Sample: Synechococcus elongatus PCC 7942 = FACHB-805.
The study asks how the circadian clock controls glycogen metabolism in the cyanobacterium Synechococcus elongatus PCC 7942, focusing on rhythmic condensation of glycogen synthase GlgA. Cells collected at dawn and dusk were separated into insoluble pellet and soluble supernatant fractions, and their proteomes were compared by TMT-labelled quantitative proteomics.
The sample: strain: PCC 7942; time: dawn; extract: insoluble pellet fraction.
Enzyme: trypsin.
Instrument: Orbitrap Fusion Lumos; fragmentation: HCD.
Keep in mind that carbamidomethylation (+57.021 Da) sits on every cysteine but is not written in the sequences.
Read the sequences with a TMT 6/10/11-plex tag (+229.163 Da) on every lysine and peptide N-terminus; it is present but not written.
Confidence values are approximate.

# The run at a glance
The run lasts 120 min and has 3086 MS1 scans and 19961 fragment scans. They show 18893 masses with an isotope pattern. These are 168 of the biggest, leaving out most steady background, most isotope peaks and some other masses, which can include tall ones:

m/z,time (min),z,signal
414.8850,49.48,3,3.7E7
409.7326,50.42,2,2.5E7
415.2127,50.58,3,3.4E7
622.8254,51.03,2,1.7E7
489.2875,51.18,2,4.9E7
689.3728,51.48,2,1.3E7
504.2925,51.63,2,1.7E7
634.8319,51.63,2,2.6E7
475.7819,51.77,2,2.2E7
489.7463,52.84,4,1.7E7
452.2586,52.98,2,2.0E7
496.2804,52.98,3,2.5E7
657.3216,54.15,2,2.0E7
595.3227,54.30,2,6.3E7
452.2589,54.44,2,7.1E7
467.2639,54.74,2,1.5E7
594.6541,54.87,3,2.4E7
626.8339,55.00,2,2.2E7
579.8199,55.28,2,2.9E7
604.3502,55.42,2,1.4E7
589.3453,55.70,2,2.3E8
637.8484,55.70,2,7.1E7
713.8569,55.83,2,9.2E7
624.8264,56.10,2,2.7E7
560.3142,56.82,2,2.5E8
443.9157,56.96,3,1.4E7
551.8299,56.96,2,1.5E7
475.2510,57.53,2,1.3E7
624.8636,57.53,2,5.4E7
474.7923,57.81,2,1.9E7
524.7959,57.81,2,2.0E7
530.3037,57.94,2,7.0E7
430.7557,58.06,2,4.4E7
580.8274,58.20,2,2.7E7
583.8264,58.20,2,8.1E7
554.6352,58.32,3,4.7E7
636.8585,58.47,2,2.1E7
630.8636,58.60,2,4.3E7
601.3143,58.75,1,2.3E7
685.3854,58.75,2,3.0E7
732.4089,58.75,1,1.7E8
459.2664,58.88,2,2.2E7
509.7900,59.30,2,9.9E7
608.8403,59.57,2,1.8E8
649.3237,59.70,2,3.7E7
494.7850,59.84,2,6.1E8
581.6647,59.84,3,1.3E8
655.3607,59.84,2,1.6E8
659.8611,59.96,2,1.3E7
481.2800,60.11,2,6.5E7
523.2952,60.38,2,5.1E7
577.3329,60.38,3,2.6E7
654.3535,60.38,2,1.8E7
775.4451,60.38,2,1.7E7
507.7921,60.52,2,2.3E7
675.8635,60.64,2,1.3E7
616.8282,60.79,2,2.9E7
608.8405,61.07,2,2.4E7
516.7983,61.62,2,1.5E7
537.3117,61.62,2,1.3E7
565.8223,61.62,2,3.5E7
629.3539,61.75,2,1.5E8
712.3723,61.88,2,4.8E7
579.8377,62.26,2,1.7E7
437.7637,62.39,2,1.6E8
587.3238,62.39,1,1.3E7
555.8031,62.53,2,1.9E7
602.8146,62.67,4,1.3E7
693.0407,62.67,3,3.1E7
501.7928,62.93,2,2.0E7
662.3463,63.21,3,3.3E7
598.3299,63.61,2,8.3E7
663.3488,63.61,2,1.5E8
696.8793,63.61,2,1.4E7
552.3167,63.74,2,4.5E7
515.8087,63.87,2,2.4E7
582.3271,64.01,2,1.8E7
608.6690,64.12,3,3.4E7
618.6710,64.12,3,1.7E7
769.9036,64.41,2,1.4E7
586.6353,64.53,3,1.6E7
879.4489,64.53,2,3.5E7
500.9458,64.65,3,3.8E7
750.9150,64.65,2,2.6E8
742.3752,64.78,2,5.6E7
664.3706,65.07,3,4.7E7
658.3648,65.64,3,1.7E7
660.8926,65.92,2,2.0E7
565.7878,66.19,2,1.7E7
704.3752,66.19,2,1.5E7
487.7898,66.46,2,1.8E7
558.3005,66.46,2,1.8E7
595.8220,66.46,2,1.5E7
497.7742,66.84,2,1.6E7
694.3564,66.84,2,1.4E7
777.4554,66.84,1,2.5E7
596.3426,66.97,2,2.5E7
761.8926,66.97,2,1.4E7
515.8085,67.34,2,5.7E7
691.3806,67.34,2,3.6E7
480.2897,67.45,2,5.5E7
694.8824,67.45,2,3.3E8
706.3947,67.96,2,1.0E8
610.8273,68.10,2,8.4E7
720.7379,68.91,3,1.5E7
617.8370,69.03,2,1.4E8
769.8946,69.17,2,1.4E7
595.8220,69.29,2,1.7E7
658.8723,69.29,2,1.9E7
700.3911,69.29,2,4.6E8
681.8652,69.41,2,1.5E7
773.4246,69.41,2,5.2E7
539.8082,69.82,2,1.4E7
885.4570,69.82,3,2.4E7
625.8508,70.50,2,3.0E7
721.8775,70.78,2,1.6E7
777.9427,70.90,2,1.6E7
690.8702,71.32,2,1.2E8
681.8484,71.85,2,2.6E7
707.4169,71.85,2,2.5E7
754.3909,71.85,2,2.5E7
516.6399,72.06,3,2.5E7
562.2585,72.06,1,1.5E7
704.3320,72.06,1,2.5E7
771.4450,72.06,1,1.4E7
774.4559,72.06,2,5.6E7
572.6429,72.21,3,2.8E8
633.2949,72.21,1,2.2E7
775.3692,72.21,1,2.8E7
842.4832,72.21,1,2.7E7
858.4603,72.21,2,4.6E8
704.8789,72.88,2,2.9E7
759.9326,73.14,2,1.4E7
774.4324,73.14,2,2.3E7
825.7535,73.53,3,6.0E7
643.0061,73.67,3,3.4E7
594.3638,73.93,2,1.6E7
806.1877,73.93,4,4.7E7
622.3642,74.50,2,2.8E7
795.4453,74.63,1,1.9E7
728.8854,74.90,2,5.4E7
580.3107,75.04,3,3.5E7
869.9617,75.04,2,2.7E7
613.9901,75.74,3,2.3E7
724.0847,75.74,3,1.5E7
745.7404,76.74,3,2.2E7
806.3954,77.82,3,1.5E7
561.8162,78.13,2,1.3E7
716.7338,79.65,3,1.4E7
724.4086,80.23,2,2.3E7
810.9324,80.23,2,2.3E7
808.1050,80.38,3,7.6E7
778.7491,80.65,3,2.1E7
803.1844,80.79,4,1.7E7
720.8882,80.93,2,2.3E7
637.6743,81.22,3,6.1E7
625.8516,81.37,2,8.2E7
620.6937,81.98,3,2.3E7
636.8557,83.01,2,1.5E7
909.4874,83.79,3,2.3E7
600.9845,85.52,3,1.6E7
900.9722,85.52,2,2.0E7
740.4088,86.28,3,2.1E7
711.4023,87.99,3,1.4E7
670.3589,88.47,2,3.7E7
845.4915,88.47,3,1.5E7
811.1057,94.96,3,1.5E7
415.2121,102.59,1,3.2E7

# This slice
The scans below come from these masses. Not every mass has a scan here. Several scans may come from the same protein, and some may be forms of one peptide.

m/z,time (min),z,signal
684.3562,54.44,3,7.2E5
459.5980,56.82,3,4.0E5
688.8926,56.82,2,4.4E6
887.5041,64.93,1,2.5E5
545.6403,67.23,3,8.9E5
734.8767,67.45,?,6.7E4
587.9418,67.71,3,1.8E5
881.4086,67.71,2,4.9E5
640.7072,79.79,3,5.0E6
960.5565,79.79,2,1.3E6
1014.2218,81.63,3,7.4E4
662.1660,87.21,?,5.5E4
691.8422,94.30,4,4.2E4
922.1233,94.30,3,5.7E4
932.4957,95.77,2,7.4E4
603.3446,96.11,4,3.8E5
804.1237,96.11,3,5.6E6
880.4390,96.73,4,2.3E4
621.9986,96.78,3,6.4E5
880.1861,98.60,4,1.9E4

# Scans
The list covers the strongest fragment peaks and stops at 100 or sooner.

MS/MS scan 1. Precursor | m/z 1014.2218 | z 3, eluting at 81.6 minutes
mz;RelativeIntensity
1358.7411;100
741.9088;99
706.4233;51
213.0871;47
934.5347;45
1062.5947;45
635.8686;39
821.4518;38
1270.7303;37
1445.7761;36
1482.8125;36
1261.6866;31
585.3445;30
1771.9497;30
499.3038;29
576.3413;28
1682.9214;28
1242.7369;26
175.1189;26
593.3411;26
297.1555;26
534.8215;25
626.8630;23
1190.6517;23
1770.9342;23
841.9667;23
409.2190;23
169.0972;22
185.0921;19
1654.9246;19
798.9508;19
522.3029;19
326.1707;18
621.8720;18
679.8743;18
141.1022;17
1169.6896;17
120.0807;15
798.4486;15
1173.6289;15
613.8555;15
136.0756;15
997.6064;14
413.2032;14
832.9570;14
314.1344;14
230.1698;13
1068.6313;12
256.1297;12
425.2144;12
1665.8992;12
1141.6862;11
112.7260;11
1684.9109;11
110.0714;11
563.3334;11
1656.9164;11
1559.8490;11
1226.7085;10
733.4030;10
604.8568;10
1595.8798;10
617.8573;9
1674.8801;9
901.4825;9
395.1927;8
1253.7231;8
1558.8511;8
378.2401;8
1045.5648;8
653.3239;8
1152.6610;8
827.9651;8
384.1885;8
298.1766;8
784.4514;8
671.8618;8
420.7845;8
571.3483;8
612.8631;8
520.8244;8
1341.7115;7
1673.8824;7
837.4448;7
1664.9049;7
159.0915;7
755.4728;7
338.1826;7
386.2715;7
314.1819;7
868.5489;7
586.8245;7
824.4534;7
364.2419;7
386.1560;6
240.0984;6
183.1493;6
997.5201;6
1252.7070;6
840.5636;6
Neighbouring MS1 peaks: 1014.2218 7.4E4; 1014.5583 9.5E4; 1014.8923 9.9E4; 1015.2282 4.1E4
Shortlist: {"RLQQIEATTPDLSPAQQLDLAIAYR": "99%"}
Protein: TPR repeat (Synpcc7942_0926, Q31PR3)
Annotation: y12+ = 1358.74 | b11++ = 741.91 | y6+ = 706.42 | int. PD = 213.09 | y8+ = 934.53 | y9+ = 1062.59 | b9++ = 635.87 | y7+ = 821.45 | b9+ = 1270.73 | y13+ = 1445.78 | b11+ = 1482.81 | y11+ = 1261.69 | b8++ = 585.34 | y16+ isotope = 1771.95 | b6++ = 499.30 | b8-H2O++ = 576.34 | b13+ = 1682.92 | a9+ = 1242.74 | y1+ = 175.12 | y5+ = 593.34 | int. PAQ = 297.16 | b7++ = 534.82 | b9-H2O++ = 626.86 | y10+ = 1190.65 | y16+ = 1770.93 | b13++ = 841.97 | y3+ = 409.22 | int. PA = 169.10 | int. SP = 185.09 | a13+ = 1654.92 | b12++ isotope = 798.95 | y4+ = 522.30 | int. PDL = 326.17 | y12++ = 679.87 | int. PA-CO = 141.10 | b8+ = 1169.69 | b12++ = 798.45 | y10-NH3+ = 1173.63 | imm. Y = 136.08 | b6+ = 997.61 | int. PDLS = 413.20 | b13-H2O++ = 832.96 | int. TPD = 314.13 | cleaved tag = 230.17 | b7+ = 1068.63 | int. SPA = 256.13 | int. PAQQ = 425.21 | b13-NH3+ = 1665.90 | a8+ = 1141.69 | y14+ isotope = 1559.85 | b12+ = 1595.88 | y15+ isotope = 1674.88 | y14+ = 1558.85 | b4++ = 378.24 | y9-NH3+ = 1045.56 | int. PAQQLD = 653.32 | b8-NH3+ = 1152.66 | int. SPAQ = 384.19 | int. LSP = 298.18 | y12-NH3+ = 1341.71 | y15+ = 1673.88 | y15++ = 837.44 | b13-H2O+ = 1664.90 | b4+ = 755.47 | y2+ = 338.18 | b1+ = 386.27 | b5+ = 868.55 | y10-H2O++ = 586.82 | a5+ = 840.56

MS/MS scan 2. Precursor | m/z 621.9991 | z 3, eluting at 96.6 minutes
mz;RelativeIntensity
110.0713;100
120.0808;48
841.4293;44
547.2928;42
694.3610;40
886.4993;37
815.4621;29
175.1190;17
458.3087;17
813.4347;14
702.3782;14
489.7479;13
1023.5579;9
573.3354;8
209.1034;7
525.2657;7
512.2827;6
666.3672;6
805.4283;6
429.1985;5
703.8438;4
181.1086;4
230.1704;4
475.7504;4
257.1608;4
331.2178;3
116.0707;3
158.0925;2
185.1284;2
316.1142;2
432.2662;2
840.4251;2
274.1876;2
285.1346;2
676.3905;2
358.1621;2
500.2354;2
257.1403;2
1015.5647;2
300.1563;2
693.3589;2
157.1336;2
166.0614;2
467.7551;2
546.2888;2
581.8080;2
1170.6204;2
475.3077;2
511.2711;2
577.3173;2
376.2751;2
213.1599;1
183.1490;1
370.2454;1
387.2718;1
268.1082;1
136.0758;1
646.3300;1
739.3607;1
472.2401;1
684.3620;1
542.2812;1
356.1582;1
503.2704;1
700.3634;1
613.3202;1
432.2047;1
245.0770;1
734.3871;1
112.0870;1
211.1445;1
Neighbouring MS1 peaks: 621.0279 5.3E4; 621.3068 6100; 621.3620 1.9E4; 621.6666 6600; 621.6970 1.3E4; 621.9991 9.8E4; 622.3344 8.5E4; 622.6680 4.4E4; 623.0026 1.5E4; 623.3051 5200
Shortlist: {"TTDFFHALEDALVR": "99%"}
Protein: Nuclease SbcCD subunit D (Synpcc7942_1252, Q31NT7)
Annotation: imm. H = 110.07 | imm. F = 120.08 | b5+ = 841.43 | b3+ = 547.29 | b4+ = 694.36 | y8+ = 886.50 | y7+ = 815.46 | y1+ = 175.12 | y4+ = 458.31 | a5+ = 813.43 | y6+ = 702.38 | b6++ = 489.75 | y9+ = 1023.56 | y5+ = 573.34 | int. HA = 209.10 | b7++ = 525.27 | y9++ = 512.28 | a4+ = 666.37 | int. ALED = 429.20 | b10++ = 703.84 | int. HA-CO = 181.11 | cleaved tag = 230.17 | y2-NH3+ = 257.16 | b1+ = 331.22 | y1-NH3+ = 158.09 | int. AL = 185.13 | int. EDA = 316.11 | b2+ = 432.27 | y2+ = 274.19 | int. FH = 285.13 | int. LED = 358.16 | int. FH-CO = 257.14 | int. DAL = 300.16 | int. AL-CO = 157.13 | b8++ = 581.81 | y10+ = 1170.62 | int. LV = 213.16 | y3-NH3+ = 370.25 | y3+ = 387.27 | b9++ = 646.33 | b11++ = 739.36 | y6-H2O+ = 684.36 | int. FFH = 432.20 | int. ED = 245.08 | imm. R-NH3 = 112.09

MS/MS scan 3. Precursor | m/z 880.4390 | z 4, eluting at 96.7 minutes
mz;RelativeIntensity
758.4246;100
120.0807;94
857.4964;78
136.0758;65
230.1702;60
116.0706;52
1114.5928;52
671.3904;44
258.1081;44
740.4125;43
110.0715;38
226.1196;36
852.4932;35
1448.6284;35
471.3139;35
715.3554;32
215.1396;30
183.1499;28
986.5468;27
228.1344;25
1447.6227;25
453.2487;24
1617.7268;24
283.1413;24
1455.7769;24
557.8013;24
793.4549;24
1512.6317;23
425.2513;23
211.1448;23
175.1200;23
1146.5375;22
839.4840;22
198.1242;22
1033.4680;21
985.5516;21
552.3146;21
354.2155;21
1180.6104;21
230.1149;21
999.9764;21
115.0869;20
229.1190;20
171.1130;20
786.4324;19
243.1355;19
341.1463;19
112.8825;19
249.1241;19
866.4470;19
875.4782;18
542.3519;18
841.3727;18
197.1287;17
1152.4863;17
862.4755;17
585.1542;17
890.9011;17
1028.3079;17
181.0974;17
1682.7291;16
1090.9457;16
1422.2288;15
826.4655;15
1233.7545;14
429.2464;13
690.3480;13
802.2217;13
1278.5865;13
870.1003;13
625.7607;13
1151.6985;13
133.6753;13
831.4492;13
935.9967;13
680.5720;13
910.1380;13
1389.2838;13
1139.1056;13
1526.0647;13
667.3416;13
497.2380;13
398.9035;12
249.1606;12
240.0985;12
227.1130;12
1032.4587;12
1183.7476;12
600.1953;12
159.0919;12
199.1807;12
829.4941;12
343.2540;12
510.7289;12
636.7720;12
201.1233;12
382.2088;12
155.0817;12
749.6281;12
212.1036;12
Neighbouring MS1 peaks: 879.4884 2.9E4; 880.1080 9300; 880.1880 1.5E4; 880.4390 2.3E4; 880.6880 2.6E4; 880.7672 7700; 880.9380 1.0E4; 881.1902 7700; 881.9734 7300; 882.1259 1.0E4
Shortlist: {"QIAESVQEILDPQGVAVVMEATHM(ox)CMVMR at M+1": "30%", "QIAESVQEILDPQGVAVVMEATHMCM(ox)VMR at M+1": "25%", "QIAESVQEILDPQGVAVVMEATHMCMVM(ox)R at M+1": "25%"}
Protein: GTP cyclohydrolase 1 (folE, Q54769)
Annotation for the leading candidate: b5+ = 758.42 | b6+ = 857.50 | cleaved tag = 230.17 | b8+ = 1114.59 | b4+ = 671.39 | b5-H2O+ = 740.41 | imm. H = 110.07 | y12-CH4SO+ isotope = 1448.63 | b2+ = 471.31 | b7+ isotope = 986.55 | int. GVA = 228.13 | y12-CH4SO+ = 1447.62 | int. PQGVA = 453.25 | y14-CH4SO+ = 1617.73 | int. PQG = 283.14 | b11+ = 1455.78 | y1+ = 175.12 | b6-H2O+ = 839.48 | b7+ = 985.55 | int. PQGVAV = 552.31 | int. DPQ = 341.15 | b3+ = 542.35 | y14++ = 841.37 | y9+ = 1152.49 | y15++ = 890.90 | a6+ = 829.49 | int. PQGV = 382.21

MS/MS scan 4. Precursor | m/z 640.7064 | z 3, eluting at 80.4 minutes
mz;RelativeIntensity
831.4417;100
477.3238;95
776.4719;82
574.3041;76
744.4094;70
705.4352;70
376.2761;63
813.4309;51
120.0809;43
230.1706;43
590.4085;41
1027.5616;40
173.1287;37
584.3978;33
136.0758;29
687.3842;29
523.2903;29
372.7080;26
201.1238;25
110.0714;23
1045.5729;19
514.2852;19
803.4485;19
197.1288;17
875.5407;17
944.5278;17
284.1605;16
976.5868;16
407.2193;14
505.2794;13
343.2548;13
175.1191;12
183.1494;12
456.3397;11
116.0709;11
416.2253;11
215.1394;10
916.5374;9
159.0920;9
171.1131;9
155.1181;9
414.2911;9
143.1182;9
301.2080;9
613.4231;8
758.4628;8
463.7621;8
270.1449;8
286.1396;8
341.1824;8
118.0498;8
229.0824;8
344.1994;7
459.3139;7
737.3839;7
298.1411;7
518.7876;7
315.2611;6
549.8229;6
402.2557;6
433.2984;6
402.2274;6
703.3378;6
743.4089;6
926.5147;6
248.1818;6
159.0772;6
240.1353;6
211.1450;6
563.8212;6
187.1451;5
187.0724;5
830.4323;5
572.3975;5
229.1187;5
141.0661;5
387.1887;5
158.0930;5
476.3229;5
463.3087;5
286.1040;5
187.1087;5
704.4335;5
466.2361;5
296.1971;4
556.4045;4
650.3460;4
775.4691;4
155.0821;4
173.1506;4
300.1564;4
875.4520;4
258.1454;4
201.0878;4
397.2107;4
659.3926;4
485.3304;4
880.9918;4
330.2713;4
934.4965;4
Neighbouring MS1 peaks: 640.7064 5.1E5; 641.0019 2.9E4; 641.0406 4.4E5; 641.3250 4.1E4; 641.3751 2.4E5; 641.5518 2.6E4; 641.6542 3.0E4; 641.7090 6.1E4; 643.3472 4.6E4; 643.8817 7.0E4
Shortlist: {"ATGDLGSLTVADLTK": "99%"}
Protein: Threonine--tRNA ligase (thrS, Q31JY3)
Annotation: b7+ = 831.44 | y2+ = 477.32 | y5+ = 776.47 | b4+ = 574.30 | b6+ = 744.41 | y4+ = 705.44 | y1+ = 376.28 | b7-H2O+ = 813.43 | cleaved tag = 230.17 | y3+ = 590.41 | b9-H2O+ = 1027.56 | int. SL-CO = 173.13 | b5+ = 687.38 | int. SL = 201.12 | b9+ = 1045.57 | a7+ = 803.45 | int. LT-H2O = 197.13 | y6+ = 875.54 | b8+ = 944.53 | y7+ = 976.59 | int. LT = 215.14 | a8+ = 916.54 | int. LG = 171.11 | int. LG-CO = 143.12 | b1+ = 301.21 | y5-H2O+ = 758.46 | int. GDL = 286.14 | y2-H2O+ = 459.31 | b2+ = 402.26 | b8-H2O+ = 926.51 | int. TG = 159.08 | int. LGS-H2O = 240.14 | int. LT-CO = 187.15 | int. AD = 187.07 | y3-H2O+ = 572.40 | int. DL = 229.12 | int. TG-H2O = 141.07 | int. TGDL = 387.19 | int. ADL = 300.16 | int. LGS = 258.15 | a5+ = 659.39

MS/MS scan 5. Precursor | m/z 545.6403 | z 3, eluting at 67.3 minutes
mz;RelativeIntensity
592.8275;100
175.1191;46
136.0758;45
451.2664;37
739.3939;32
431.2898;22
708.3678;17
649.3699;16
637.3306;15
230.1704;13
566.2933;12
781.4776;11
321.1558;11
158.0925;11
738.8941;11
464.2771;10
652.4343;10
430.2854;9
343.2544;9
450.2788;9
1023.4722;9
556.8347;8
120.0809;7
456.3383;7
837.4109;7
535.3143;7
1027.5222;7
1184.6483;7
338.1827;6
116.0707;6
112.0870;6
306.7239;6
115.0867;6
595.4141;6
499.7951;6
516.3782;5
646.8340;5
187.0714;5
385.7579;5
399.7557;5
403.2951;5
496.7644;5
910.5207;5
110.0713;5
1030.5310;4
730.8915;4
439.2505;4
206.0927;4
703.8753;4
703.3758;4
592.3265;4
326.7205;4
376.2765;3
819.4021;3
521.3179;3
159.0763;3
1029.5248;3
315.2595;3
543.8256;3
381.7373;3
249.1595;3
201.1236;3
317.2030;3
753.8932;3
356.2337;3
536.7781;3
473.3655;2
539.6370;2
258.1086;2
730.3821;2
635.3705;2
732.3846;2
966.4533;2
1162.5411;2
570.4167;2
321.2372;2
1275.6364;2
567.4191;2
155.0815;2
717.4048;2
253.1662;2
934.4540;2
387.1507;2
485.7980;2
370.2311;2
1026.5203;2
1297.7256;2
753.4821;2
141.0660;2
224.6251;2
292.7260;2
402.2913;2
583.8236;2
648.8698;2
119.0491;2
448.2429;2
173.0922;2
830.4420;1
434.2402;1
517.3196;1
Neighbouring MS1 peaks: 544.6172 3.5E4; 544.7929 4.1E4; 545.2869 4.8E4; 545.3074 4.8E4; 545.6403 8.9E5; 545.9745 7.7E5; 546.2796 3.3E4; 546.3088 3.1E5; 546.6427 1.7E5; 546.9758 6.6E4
Shortlist: {"LLRGEEAADLYR": "99%"}
Protein: Nuclease SbcCD subunit D (Synpcc7942_1252, Q31NT7)
Annotation: b9++ = 592.83 | y1+ = 175.12 | imm. Y = 136.08 | y3+ = 451.27 | y6+ = 708.37 | b10++ = 649.37 | y5+ = 637.33 | cleaved tag = 230.17 | y4+ = 566.29 | b5-NH3+ = 781.48 | y2-NH3+ = 321.16 | y1-NH3+ = 158.09 | b6++ = 464.28 | b4-NH3+ = 652.43 | b1+ = 343.25 | y9+ = 1023.47 | b2+ = 456.34 | y7+ = 837.41 | b8++ = 535.31 | b9+ = 1184.65 | y2+ = 338.18 | imm. R-NH3 = 112.09 | b3++ = 306.72 | b3-NH3+ = 595.41 | b7++ = 499.80 | y11++ = 646.83 | int. GE = 187.07 | b5++ = 399.76 | b6-NH3+ = 910.52 | b4-NH3++ = 326.72 | y7-H2O+ = 819.40 | int. GE-CO = 159.08 | a1+ = 315.26 | parent-H2O+++ = 539.64 | int. AAD = 258.11 | y8+ = 966.45 | y10-NH3+ = 1162.54 | y11-NH3+ = 1275.64 | int. GEEA = 387.15 | b10+ = 1297.73 | b9-H2O++ = 583.82 | y3-NH3+ = 434.24

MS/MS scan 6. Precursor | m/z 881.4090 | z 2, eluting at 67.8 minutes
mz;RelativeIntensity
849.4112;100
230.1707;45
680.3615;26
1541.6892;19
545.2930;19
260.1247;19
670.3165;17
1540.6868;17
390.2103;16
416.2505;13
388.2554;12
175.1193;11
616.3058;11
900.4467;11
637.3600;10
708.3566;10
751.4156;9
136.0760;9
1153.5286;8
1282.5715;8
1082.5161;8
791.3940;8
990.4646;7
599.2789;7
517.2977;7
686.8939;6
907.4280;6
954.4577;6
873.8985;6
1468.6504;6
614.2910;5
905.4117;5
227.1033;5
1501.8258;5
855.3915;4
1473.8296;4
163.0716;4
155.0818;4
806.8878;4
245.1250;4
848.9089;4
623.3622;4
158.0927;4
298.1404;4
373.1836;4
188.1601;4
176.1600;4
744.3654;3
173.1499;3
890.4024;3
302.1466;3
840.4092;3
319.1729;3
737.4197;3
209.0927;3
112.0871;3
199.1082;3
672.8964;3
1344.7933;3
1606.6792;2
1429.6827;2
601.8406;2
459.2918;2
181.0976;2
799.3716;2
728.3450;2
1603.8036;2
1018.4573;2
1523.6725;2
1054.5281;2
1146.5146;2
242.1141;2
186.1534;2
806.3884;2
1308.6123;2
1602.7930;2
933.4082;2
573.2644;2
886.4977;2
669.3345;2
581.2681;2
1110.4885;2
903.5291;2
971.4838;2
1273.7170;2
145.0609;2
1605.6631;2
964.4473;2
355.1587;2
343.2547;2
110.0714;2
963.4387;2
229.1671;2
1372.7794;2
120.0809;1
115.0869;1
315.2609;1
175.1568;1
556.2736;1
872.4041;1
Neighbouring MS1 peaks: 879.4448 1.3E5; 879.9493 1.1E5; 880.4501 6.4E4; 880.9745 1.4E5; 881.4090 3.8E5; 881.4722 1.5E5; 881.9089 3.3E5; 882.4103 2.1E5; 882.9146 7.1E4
Shortlist: {"WEYM(ox)YQPEAGSR": "99%"}
Protein: Oxygen-dependent coproporphyrinogen-III oxidase (hemF, Q5N3S5)
Annotation: parent-CH4SO++ = 849.41 | cleaved tag = 230.17 | a3+ = 680.36 | b2+ = 545.29 | y4+ = 390.21 | b1+ = 416.25 | a1+ = 388.26 | y1+ = 175.12 | y6+ = 616.31 | b3+ = 708.36 | imm. Y = 136.08 | y10-CH4SO+ = 1153.53 | y11-CH4SO+ = 1282.57 | b6-CH4SO+ = 1082.52 | b4-CH4SO+ = 791.39 | a5+ = 990.46 | y6-NH3+ = 599.28 | a2+ = 517.30 | y8+ = 907.43 | b5-CH4SO+ = 954.46 | b4+ = 855.39 | y2-NH3+ = 245.13 | y1-NH3+ = 158.09 | int. PEA = 298.14 | y4-NH3+ = 373.18 | y7+ = 744.37 | y8-NH3+ = 890.40 | y3-NH3+ = 302.15 | y3+ = 319.17 | imm. R-NH3 = 112.09 | b5+ = 1018.46 | b6+ = 1146.51 | b8-CH4SO+ = 1308.61 | int. QPE = 355.16 | parent-H2O++ = 872.40

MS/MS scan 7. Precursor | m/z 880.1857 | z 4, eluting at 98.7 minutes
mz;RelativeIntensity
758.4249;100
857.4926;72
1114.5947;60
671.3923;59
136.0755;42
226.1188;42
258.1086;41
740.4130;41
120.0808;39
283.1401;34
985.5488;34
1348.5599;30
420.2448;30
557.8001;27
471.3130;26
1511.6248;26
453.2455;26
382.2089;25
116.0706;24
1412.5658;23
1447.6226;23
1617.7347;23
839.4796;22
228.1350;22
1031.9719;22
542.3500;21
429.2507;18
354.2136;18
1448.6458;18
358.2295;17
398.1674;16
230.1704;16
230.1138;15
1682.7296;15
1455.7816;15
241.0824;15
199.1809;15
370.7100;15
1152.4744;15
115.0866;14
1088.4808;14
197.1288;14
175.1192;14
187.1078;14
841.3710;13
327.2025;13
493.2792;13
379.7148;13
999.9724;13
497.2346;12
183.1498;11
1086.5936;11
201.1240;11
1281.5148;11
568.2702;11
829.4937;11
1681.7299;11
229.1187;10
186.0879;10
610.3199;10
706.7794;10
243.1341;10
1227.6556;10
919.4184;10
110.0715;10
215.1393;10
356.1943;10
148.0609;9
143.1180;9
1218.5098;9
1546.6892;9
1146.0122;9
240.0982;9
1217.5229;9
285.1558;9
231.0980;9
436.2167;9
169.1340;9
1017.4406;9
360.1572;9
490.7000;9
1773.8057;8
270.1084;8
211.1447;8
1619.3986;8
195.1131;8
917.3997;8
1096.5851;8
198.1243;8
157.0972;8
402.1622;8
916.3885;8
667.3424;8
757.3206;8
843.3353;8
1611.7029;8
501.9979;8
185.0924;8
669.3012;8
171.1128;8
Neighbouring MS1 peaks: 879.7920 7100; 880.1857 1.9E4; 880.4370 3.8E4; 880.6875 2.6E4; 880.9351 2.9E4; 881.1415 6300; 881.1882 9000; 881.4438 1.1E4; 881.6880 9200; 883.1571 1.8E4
Shortlist: {"QIAESVQEILDPQGVAVVMEATHMCM(ox)VMR": "40%", "QIAESVQEILDPQGVAVVMEATHMCMVM(ox)R": "35%", "QIAESVQEILDPQGVAVVMEATHM(ox)CMVMR": "25%"}
Protein: GTP cyclohydrolase 1 (folE, Q54769)
Annotation for the leading candidate: b5+ = 758.42 | b6+ = 857.49 | b8+ = 1114.59 | b4+ = 671.39 | b5-H2O+ = 740.41 | int. PQG = 283.14 | b7+ = 985.55 | y11-CH4SO+ = 1348.56 | b2+ = 471.31 | y12+ = 1511.62 | int. PQGVA = 453.25 | int. PQGV = 382.21 | y11+ = 1412.57 | y12-CH4SO+ = 1447.62 | y14-CH4SO+ = 1617.73 | b6-H2O+ = 839.48 | int. GVA = 228.14 | y18++ = 1031.97 | b3+ = 542.35 | y12-CH4SO+ isotope = 1448.65 | b1+ = 358.23 | int. DPQG = 398.17 | cleaved tag = 230.17 | y14+ isotope = 1682.73 | b11+ = 1455.78 | y9+ = 1152.47 | y9-CH4SO+ = 1088.48 | y1+ = 175.12 | y14++ = 841.37 | int. GVAV = 327.20 | y18-CH4SO++ = 999.97 | a8+ = 1086.59 | y10+ = 1281.51 | a6+ = 829.49 | y14+ = 1681.73 | y11++ = 706.78 | y16++ = 919.42 | imm. H = 110.07 | int. QGVA = 356.19 | y10-CH4SO+ isotope = 1218.51 | y13-CH4SO+ = 1546.69 | y20++ = 1146.01 | y10-CH4SO+ = 1217.52 | int. QGV = 285.16 | y8-CH4SO+ = 1017.44 | int. VME = 360.16 | y7++ = 490.70 | y16-CH4SO+ = 1773.81 | y7-CH4SO+ isotope = 917.40 | b8-H2O+ = 1096.59 | y7-CH4SO+ = 916.39 | y6+ = 843.34

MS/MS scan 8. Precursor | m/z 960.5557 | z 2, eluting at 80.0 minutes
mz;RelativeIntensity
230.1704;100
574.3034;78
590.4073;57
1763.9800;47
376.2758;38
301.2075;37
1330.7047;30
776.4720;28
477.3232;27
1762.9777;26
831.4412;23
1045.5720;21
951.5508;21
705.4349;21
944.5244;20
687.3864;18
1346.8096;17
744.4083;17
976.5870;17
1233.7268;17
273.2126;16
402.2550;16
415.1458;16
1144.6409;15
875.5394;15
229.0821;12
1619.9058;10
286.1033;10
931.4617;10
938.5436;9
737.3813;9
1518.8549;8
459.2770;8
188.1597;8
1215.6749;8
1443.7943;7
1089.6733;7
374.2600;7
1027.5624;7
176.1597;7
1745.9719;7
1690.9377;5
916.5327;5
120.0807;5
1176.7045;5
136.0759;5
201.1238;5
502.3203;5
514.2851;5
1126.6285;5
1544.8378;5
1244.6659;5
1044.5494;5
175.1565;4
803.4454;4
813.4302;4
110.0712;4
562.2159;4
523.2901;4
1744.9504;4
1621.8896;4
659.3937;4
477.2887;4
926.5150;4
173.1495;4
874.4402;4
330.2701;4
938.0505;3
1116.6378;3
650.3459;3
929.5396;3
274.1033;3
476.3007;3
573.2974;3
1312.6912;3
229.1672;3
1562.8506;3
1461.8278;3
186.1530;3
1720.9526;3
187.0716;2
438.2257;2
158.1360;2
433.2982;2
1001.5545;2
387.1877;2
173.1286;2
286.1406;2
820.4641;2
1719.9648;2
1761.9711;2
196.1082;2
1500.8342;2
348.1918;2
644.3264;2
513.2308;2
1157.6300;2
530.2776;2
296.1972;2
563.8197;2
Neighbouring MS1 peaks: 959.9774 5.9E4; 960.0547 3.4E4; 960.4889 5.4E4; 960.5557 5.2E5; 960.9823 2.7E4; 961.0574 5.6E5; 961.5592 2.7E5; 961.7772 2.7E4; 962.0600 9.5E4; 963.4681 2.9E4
Same neutral mass as scan 4, in a different charge state and at about the same time. The peaks in common include scan 4's b9+, y1+, y2+, y3+, y4+, y5+, y6+ and y7+.
Shortlist: {"ATGDLGSLTVADLTK": "99%"}
Protein: Threonine--tRNA ligase (thrS, Q31JY3)
Annotation: cleaved tag = 230.17 | b4+ = 574.30 | y3+ = 590.41 | y1+ = 376.28 | b1+ = 301.21 | b12+ = 1330.70 | y5+ = 776.47 | y2+ = 477.32 | b7+ = 831.44 | b9+ = 1045.57 | parent-H2O++ = 951.55 | y4+ = 705.43 | b8+ = 944.52 | b5+ = 687.39 | y11+ = 1346.81 | b6+ = 744.41 | y7+ = 976.59 | y10+ = 1233.73 | a1+ = 273.21 | b2+ = 402.26 | b10+ = 1144.64 | y6+ = 875.54 | y14+ = 1619.91 | y13+ = 1518.85 | b3+ = 459.28 | b11+ = 1215.67 | b13+ = 1443.79 | y8+ = 1089.67 | a2+ = 374.26 | b9-H2O+ = 1027.56 | a8+ = 916.53 | y9+ = 1176.70 | int. SL = 201.12 | b10-H2O+ = 1126.63 | b14+ = 1544.84 | a7+ = 803.45 | b7-H2O+ = 813.43 | a5+ = 659.39 | b8-H2O+ = 926.52 | a10+ = 1116.64 | int. TGD = 274.10 | b12-H2O+ = 1312.69 | y12+ = 1461.83 | int. AD = 187.07 | int. TGDL = 387.19 | int. SL-CO = 173.13 | int. GDL = 286.14 | y13-H2O+ = 1500.83

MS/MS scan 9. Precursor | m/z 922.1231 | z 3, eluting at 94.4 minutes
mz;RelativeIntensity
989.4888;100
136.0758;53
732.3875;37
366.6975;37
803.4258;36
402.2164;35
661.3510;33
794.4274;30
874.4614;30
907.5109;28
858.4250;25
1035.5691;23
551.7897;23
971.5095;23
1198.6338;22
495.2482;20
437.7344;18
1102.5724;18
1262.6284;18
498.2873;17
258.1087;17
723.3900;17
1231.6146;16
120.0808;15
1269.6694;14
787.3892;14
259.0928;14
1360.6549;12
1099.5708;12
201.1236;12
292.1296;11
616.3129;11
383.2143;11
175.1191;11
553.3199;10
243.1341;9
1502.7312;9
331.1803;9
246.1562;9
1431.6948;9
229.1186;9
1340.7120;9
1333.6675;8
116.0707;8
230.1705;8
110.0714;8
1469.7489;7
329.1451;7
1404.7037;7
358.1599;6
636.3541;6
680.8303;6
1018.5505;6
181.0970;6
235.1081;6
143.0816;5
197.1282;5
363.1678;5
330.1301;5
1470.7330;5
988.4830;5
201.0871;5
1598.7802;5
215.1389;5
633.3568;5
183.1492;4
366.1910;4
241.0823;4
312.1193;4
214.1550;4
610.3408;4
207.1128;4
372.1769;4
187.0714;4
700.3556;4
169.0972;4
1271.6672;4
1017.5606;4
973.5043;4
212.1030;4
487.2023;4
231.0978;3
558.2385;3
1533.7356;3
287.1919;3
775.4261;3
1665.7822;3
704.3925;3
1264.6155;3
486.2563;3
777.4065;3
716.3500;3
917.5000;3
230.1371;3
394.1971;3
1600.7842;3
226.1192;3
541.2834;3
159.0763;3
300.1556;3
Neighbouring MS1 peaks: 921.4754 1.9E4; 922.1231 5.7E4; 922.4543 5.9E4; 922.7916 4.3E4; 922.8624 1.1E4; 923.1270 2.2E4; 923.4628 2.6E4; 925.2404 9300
Shortlist: {"GPNYAAADIEEAAYQLASM(ox)GLHAR": "99%"}
Protein: Phospho-2-dehydro-3-deoxyheptonate aldolase (SEB0024, Q935X2)
Annotation: b8+ = 989.49 | imm. Y = 136.08 | b5+ = 732.39 | b6+ = 803.43 | b4+ = 661.35 | y8-CH4SO+ = 794.43 | b7+ = 874.46 | y9-CH4SO+ = 907.51 | y8+ = 858.43 | y10-CH4SO+ = 1035.57 | y9+ = 971.51 | y11-CH4SO+ = 1198.63 | b9+ = 1102.57 | y11+ = 1262.63 | b3+ = 498.29 | int. AAD = 258.11 | y7-CH4SO+ = 723.39 | b10+ = 1231.61 | y12-CH4SO+ = 1269.67 | y7+ = 787.39 | int. EE = 259.09 | b11+ = 1360.65 | y10+ = 1099.57 | int. DI-CO = 201.12 | int. YQ = 292.13 | y3+ = 383.21 | y1+ = 175.12 | y5+ = 553.32 | int. IE = 243.13 | b13+ = 1502.73 | y2+ = 246.16 | b12+ = 1431.69 | int. DI = 229.12 | y13-CH4SO+ = 1340.71 | y12+ = 1333.67 | cleaved tag = 230.17 | imm. H = 110.07 | y14-CH4SO+ = 1469.75 | int. AAAD = 329.15 | y13+ = 1404.70 | int. DIE = 358.16 | y6-CH4SO+ = 636.35 | int. YA = 235.11 | int. AA = 143.08 | int. AYQ = 363.17 | int. EEA = 330.13 | y14-CH4SO+ isotope = 1470.73 | int. EA = 201.09 | y15-CH4SO+ = 1598.78 | int. IE-CO = 215.14 | a4+ = 633.36 | y3-NH3+ = 366.19 | int. EE-H2O = 241.08 | int. EEA-H2O = 312.12 | int. YA-CO = 207.11 | int. IEE = 372.18 | int. AD = 187.07 | y6+ = 700.36 | int. PN = 212.10 | int. DIEE = 487.20 | int. EE-CO = 231.10 | y14+ = 1533.74 | b1+ = 287.19 | a6+ = 775.43 | b14+ = 1665.78 | a5+ = 704.39 | y9++ = 486.26 | y7++ = 394.20 | y10-H2O++ = 541.28 | int. AS = 159.08 | int. ADI = 300.16

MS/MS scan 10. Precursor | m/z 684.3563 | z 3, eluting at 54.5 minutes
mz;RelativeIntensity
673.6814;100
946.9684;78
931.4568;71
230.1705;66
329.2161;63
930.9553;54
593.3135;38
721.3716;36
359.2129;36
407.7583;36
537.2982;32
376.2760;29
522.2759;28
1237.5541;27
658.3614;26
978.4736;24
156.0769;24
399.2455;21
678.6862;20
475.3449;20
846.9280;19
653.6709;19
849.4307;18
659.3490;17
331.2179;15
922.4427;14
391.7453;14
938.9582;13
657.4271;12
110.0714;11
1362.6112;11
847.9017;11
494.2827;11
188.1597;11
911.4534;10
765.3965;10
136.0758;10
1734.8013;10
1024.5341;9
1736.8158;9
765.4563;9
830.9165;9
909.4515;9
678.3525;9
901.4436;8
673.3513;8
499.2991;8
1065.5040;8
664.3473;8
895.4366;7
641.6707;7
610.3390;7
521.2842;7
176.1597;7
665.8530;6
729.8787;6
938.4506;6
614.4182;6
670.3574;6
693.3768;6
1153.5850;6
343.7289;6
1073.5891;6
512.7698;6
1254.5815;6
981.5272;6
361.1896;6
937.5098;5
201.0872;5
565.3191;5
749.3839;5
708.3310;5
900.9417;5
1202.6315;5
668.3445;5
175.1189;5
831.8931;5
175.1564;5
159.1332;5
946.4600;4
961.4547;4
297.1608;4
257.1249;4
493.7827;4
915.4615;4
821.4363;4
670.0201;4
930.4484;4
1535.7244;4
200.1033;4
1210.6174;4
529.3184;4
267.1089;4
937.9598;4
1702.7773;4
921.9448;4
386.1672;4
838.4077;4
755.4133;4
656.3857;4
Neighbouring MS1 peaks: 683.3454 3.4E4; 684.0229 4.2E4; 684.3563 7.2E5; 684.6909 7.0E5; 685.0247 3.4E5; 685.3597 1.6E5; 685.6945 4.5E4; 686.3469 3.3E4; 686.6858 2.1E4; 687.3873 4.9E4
Shortlist: not identified

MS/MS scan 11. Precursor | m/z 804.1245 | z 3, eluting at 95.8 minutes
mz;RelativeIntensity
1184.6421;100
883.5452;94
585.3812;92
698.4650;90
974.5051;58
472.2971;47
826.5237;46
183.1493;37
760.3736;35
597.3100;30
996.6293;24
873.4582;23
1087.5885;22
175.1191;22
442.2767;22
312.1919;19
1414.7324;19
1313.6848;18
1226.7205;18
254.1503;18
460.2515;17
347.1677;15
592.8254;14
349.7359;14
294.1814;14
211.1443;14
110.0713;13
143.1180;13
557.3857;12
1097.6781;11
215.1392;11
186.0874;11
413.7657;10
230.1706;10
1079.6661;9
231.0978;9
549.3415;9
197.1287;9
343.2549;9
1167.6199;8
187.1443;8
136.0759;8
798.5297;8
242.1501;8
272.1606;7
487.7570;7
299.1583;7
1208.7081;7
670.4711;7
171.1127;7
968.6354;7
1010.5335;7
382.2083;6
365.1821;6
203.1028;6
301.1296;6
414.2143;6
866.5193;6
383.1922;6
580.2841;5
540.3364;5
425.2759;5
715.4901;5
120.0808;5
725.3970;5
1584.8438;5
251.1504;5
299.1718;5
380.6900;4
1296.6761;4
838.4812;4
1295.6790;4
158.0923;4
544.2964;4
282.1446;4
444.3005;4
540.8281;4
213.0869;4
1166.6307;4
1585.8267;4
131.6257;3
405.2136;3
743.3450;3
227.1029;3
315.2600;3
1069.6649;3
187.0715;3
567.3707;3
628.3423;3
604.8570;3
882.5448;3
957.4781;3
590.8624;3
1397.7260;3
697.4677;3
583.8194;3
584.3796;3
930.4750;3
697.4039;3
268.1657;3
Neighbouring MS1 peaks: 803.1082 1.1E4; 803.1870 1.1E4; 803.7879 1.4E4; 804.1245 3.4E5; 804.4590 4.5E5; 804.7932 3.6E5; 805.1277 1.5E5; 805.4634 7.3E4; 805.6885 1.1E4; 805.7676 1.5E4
Shortlist: {"LEILQGLTEPITLYHLGDR": "99%"}
Protein: Threonine--tRNA ligase (thrS, Q31JY3)
Annotation: y10+ = 1184.64 | b6+ = 883.55 | b3+ = 585.38 | b4+ = 698.47 | y8+ = 974.51 | b2+ = 472.30 | b5+ = 826.52 | int. PI-CO = 183.15 | y6+ = 760.37 | y5+ = 597.31 | b7+ = 996.63 | y7+ = 873.46 | y9+ = 1087.59 | y1+ = 175.12 | int. PIT = 312.19 | y12+ = 1414.73 | y11+ = 1313.68 | b9+ = 1226.72 | int. GLT-H2O = 254.15 | y4+ = 460.25 | y3+ = 347.17 | y10++ = 592.83 | int. PIT-H2O = 294.18 | int. PI = 211.14 | imm. H = 110.07 | int. GL-CO = 143.12 | a3+ = 557.39 | b8+ = 1097.68 | int. LT = 215.14 | int. QG = 186.09 | cleaved tag = 230.17 | b8-H2O+ = 1079.67 | int. TE = 231.10 | int. LT-H2O = 197.13 | b1+ = 343.25 | y10-NH3+ = 1167.62 | int. LT-CO = 187.14 | imm. Y = 136.08 | a5+ = 798.53 | int. LQ = 242.15 | int. GLT = 272.16 | y8++ = 487.76 | y5++ = 299.16 | b9-H2O+ = 1208.71 | a4+ = 670.47 | int. GL = 171.11 | a7+ = 968.64 | int. TE-CO = 203.10 | int. YH = 301.13 | int. LYH = 414.21 | b6-NH3+ = 866.52 | y5-NH3+ = 580.28 | int. PITL = 425.28 | int. PITLYH = 725.40 | y14+ = 1584.84 | int. HL = 251.15 | int. LQG = 299.17 | y6++ = 380.69 | y11-H2O+ isotope = 1296.68 | y11-H2O+ = 1295.68 | y1-NH3+ = 158.09 | y9++ = 544.30 | a2+ = 444.30 | int. TE-H2O = 213.09 | y10-H2O+ = 1166.63 | y14+ isotope = 1585.83 | y6-NH3+ = 743.35 | int. EP = 227.10 | a1+ = 315.26 | b3-H2O+ = 567.37 | y8-NH3+ = 957.48 | y10-H2O++ = 583.82

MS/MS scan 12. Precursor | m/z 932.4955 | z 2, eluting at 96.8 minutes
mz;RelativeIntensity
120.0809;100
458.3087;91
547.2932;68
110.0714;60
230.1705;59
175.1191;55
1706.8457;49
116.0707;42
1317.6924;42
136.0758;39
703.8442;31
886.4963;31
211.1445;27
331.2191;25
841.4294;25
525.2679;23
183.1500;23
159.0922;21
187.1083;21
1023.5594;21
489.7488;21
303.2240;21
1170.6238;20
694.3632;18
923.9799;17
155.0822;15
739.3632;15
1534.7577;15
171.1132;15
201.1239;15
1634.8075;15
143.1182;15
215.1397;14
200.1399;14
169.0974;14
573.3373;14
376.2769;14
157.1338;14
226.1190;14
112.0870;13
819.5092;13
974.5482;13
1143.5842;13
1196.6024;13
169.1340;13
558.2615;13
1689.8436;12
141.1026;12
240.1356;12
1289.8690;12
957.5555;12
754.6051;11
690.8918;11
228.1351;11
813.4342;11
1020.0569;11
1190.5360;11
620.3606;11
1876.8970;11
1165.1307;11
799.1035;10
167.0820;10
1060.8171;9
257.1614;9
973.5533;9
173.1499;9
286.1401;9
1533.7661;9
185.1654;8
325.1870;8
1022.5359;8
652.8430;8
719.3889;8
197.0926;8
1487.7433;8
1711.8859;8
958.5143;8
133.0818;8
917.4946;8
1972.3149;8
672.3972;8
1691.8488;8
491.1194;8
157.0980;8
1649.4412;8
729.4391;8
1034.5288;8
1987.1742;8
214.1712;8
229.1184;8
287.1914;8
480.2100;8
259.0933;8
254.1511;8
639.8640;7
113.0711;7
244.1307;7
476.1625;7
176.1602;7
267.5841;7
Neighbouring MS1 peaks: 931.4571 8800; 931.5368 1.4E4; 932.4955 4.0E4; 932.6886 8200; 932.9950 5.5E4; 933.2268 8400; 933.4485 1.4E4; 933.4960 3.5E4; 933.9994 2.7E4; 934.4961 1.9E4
Same neutral mass as scan 2, at another charge and at about the same time. The peaks in common include that scan's b10++, b11++, y1+, y4+, y5+, y8+, y9+ and y10+.
Shortlist: {"TTDFFHALEDALVR": "99%"}
Protein: Nuclease SbcCD subunit D (Synpcc7942_1252, Q31NT7)
Annotation: imm. F = 120.08 | y4+ = 458.31 | b3+ = 547.29 | imm. H = 110.07 | cleaved tag = 230.17 | y1+ = 175.12 | y11+ = 1317.69 | b10++ = 703.84 | y8+ = 886.50 | b1+ = 331.22 | b5+ = 841.43 | b7++ = 525.27 | y9+ = 1023.56 | a1+ = 303.22 | y10+ = 1170.62 | b4+ = 694.36 | parent-NH3++ = 923.98 | b11++ = 739.36 | y13+ isotope = 1534.76 | y5+ = 573.34 | imm. R-NH3 = 112.09 | a5+ = 813.43 | y2-NH3+ = 257.16 | y13+ = 1533.77

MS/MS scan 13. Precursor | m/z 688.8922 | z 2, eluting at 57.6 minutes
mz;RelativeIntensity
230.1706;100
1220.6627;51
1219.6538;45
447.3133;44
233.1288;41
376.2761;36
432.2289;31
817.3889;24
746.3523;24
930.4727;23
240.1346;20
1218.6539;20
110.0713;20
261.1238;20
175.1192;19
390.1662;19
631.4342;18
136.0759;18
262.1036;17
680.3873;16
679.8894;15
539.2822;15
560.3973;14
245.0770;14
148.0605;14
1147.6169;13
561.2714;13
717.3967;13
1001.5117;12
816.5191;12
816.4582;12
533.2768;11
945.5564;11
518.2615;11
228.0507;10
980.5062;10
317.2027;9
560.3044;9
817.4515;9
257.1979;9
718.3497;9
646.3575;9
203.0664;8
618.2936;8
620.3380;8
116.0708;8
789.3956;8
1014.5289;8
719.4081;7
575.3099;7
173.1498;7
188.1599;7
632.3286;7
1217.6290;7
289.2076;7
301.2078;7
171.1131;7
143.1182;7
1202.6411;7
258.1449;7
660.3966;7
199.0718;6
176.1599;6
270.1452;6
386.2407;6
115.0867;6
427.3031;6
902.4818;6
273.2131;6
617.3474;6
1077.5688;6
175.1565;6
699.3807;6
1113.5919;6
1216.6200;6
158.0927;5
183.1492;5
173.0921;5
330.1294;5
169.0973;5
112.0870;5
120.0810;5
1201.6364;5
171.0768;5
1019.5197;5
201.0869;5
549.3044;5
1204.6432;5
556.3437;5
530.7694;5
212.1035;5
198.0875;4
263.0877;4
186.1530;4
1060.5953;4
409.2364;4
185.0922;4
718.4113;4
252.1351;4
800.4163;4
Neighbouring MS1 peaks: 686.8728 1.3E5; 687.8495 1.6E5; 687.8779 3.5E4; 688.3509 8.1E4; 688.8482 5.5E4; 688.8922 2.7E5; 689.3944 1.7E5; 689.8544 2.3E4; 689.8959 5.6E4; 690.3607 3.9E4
Shortlist: {"SDEGQAIAK": "99%"}
Protein: TPR repeat (Synpcc7942_0926, Q31PR3)
Annotation: cleaved tag = 230.17 | y2+ = 447.31 | y1+ = 376.28 | b2+ = 432.23 | b6+ = 817.39 | b5+ = 746.35 | b7+ = 930.47 | y4+ = 631.43 | parent-H2O++ isotope = 680.39 | parent-H2O++ = 679.89 | y3+ = 560.40 | b3+ = 561.27 | b8+ = 1001.51 | y6+ = 816.52 | a3+ = 533.28 | y7+ = 945.56 | b1+ = 317.20 | a5+ = 718.35 | b4+ = 618.29 | a6+ = 789.40 | a1+ = 289.21 | a7+ = 902.48

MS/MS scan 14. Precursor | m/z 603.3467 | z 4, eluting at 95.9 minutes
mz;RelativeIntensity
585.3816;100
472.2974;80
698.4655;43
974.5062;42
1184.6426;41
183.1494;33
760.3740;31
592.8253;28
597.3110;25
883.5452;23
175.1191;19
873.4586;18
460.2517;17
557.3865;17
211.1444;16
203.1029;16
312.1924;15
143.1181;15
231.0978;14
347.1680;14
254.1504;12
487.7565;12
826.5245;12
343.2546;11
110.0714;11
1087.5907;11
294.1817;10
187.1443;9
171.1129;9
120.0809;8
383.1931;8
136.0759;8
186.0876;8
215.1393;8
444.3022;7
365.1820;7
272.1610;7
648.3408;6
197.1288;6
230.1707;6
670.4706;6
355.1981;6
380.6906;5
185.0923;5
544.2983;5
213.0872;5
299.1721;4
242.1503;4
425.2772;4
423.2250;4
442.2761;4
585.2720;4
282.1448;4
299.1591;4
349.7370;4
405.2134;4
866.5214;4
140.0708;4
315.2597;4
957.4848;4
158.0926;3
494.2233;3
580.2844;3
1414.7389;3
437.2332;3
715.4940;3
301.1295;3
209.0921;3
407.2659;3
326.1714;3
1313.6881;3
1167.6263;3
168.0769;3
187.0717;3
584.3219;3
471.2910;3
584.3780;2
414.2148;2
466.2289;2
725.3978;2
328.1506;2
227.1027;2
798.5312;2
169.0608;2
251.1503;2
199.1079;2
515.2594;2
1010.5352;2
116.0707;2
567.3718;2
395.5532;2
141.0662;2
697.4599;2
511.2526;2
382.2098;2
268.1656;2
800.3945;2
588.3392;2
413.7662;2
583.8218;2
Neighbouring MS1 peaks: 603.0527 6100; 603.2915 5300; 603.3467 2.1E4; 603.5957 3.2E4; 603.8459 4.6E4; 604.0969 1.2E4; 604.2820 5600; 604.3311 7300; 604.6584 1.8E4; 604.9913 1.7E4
The same neutral mass as scan 11, in a different charge state and at about the same time. Recurring here: that scan's y8+, y8++, y9+, y9++, y10+, y10++, y11+ and y12+.
Shortlist: {"LEILQGLTEPITLYHLGDR": "99%"}
Protein: Threonine--tRNA ligase (thrS, Q31JY3)
Annotation: b3+ = 585.38 | b2+ = 472.30 | b4+ = 698.47 | y8+ = 974.51 | y10+ = 1184.64 | int. PI-CO = 183.15 | y6+ = 760.37 | y10++ = 592.83 | y5+ = 597.31 | b6+ = 883.55 | y1+ = 175.12 | y7+ = 873.46 | y4+ = 460.25 | a3+ = 557.39 | int. PI = 211.14 | int. TE-CO = 203.10 | int. PIT = 312.19 | int. GL-CO = 143.12 | int. TE = 231.10 | y3+ = 347.17 | int. GLT-H2O = 254.15 | y8++ = 487.76 | b5+ = 826.52 | b1+ = 343.25 | imm. H = 110.07 | y9+ = 1087.59 | int. PIT-H2O = 294.18 | int. LT-CO = 187.14 | int. GL = 171.11 | imm. Y = 136.08 | int. QG = 186.09 | int. LT = 215.14 | a2+ = 444.30 | int. GLT = 272.16 | y11-H2O++ = 648.34 | int. LT-H2O = 197.13 | cleaved tag = 230.17 | a4+ = 670.47 | y6++ = 380.69 | y9++ = 544.30 | int. TE-H2O = 213.09 | int. LQG = 299.17 | int. LQ = 242.15 | int. PITL = 425.28 | y5++ = 299.16 | b6-NH3+ = 866.52 | a1+ = 315.26 | y8-NH3+ = 957.48 | y1-NH3+ = 158.09 | y5-NH3+ = 580.28 | y12+ = 1414.74 | y7++ = 437.23 | int. YH = 301.13 | int. EP-H2O = 209.09 | y11+ = 1313.69 | y10-NH3+ = 1167.63 | y10-H2O++ isotope = 584.32 | int. LYH = 414.21 | int. PITLYH = 725.40 | int. TEP = 328.15 | int. EP = 227.10 | a5+ = 798.53 | int. HL = 251.15 | int. EP-CO = 199.11 | int. TLYH = 515.26 | b3-H2O+ = 567.37 | y10+++ = 395.55 | int. PITLY = 588.34 | y10-H2O++ = 583.82

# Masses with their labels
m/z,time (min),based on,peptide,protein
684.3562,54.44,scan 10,unknown,-
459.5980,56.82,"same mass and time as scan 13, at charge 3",SDEGQAIAK,TPR repeat (Q31PR3)
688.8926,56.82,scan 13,SDEGQAIAK,TPR repeat (Q31PR3)
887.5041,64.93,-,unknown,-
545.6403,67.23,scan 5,LLRGEEAADLYR,Nuclease SbcCD subunit D (Q31NT7)
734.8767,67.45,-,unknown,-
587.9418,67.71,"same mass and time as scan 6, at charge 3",WEYM(ox)YQPEAGSR,hemF
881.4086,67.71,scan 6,WEYM(ox)YQPEAGSR,hemF
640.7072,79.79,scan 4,ATGDLGSLTVADLTK,thrS
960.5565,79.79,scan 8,ATGDLGSLTVADLTK,thrS
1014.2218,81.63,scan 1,RLQQIEATTPDLSPAQQLDLAIAYR,TPR repeat (Q31PR3)
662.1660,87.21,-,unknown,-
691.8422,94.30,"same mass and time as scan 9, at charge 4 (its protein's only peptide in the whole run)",GPNYAAADIEEAAYQLASM(ox)GLHAR,Phospho-2-dehydro-3-deoxyheptonate aldolase (Q935X2) (rests on one peptide)
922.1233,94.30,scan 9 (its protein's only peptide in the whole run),GPNYAAADIEEAAYQLASM(ox)GLHAR,Phospho-2-dehydro-3-deoxyheptonate aldolase (Q935X2) (rests on one peptide)
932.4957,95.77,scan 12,TTDFFHALEDALVR,Nuclease SbcCD subunit D (Q31NT7)
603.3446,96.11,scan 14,LEILQGLTEPITLYHLGDR,thrS
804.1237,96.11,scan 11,LEILQGLTEPITLYHLGDR,thrS
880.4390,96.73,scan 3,QIAESVQEILDPQGVAVVMEATHM(ox)CMVMR at M+1 (site uncertain),folE
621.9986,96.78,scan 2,TTDFFHALEDALVR,Nuclease SbcCD subunit D (Q31NT7)
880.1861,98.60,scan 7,QIAESVQEILDPQGVAVVMEATHMCM(ox)VMR (site uncertain),folE

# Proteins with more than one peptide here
- Scans 1 and 13: 2 peptides of TPR repeat (Synpcc7942_0926, Q31PR3). These scans cover residues 129-162 of its 419 residues.
- Scans 2, 5 and 12: 2 peptides of Nuclease SbcCD subunit D (Synpcc7942_1252, Q31NT7). These scans cover residues 23-36 and 403-414 of its 425 residues.
- Scans 4, 8, 11 and 14: 2 peptides of Threonine--tRNA ligase (thrS, Q31JY3). These scans cover residues 111-129 and 577-591 of its 604 residues.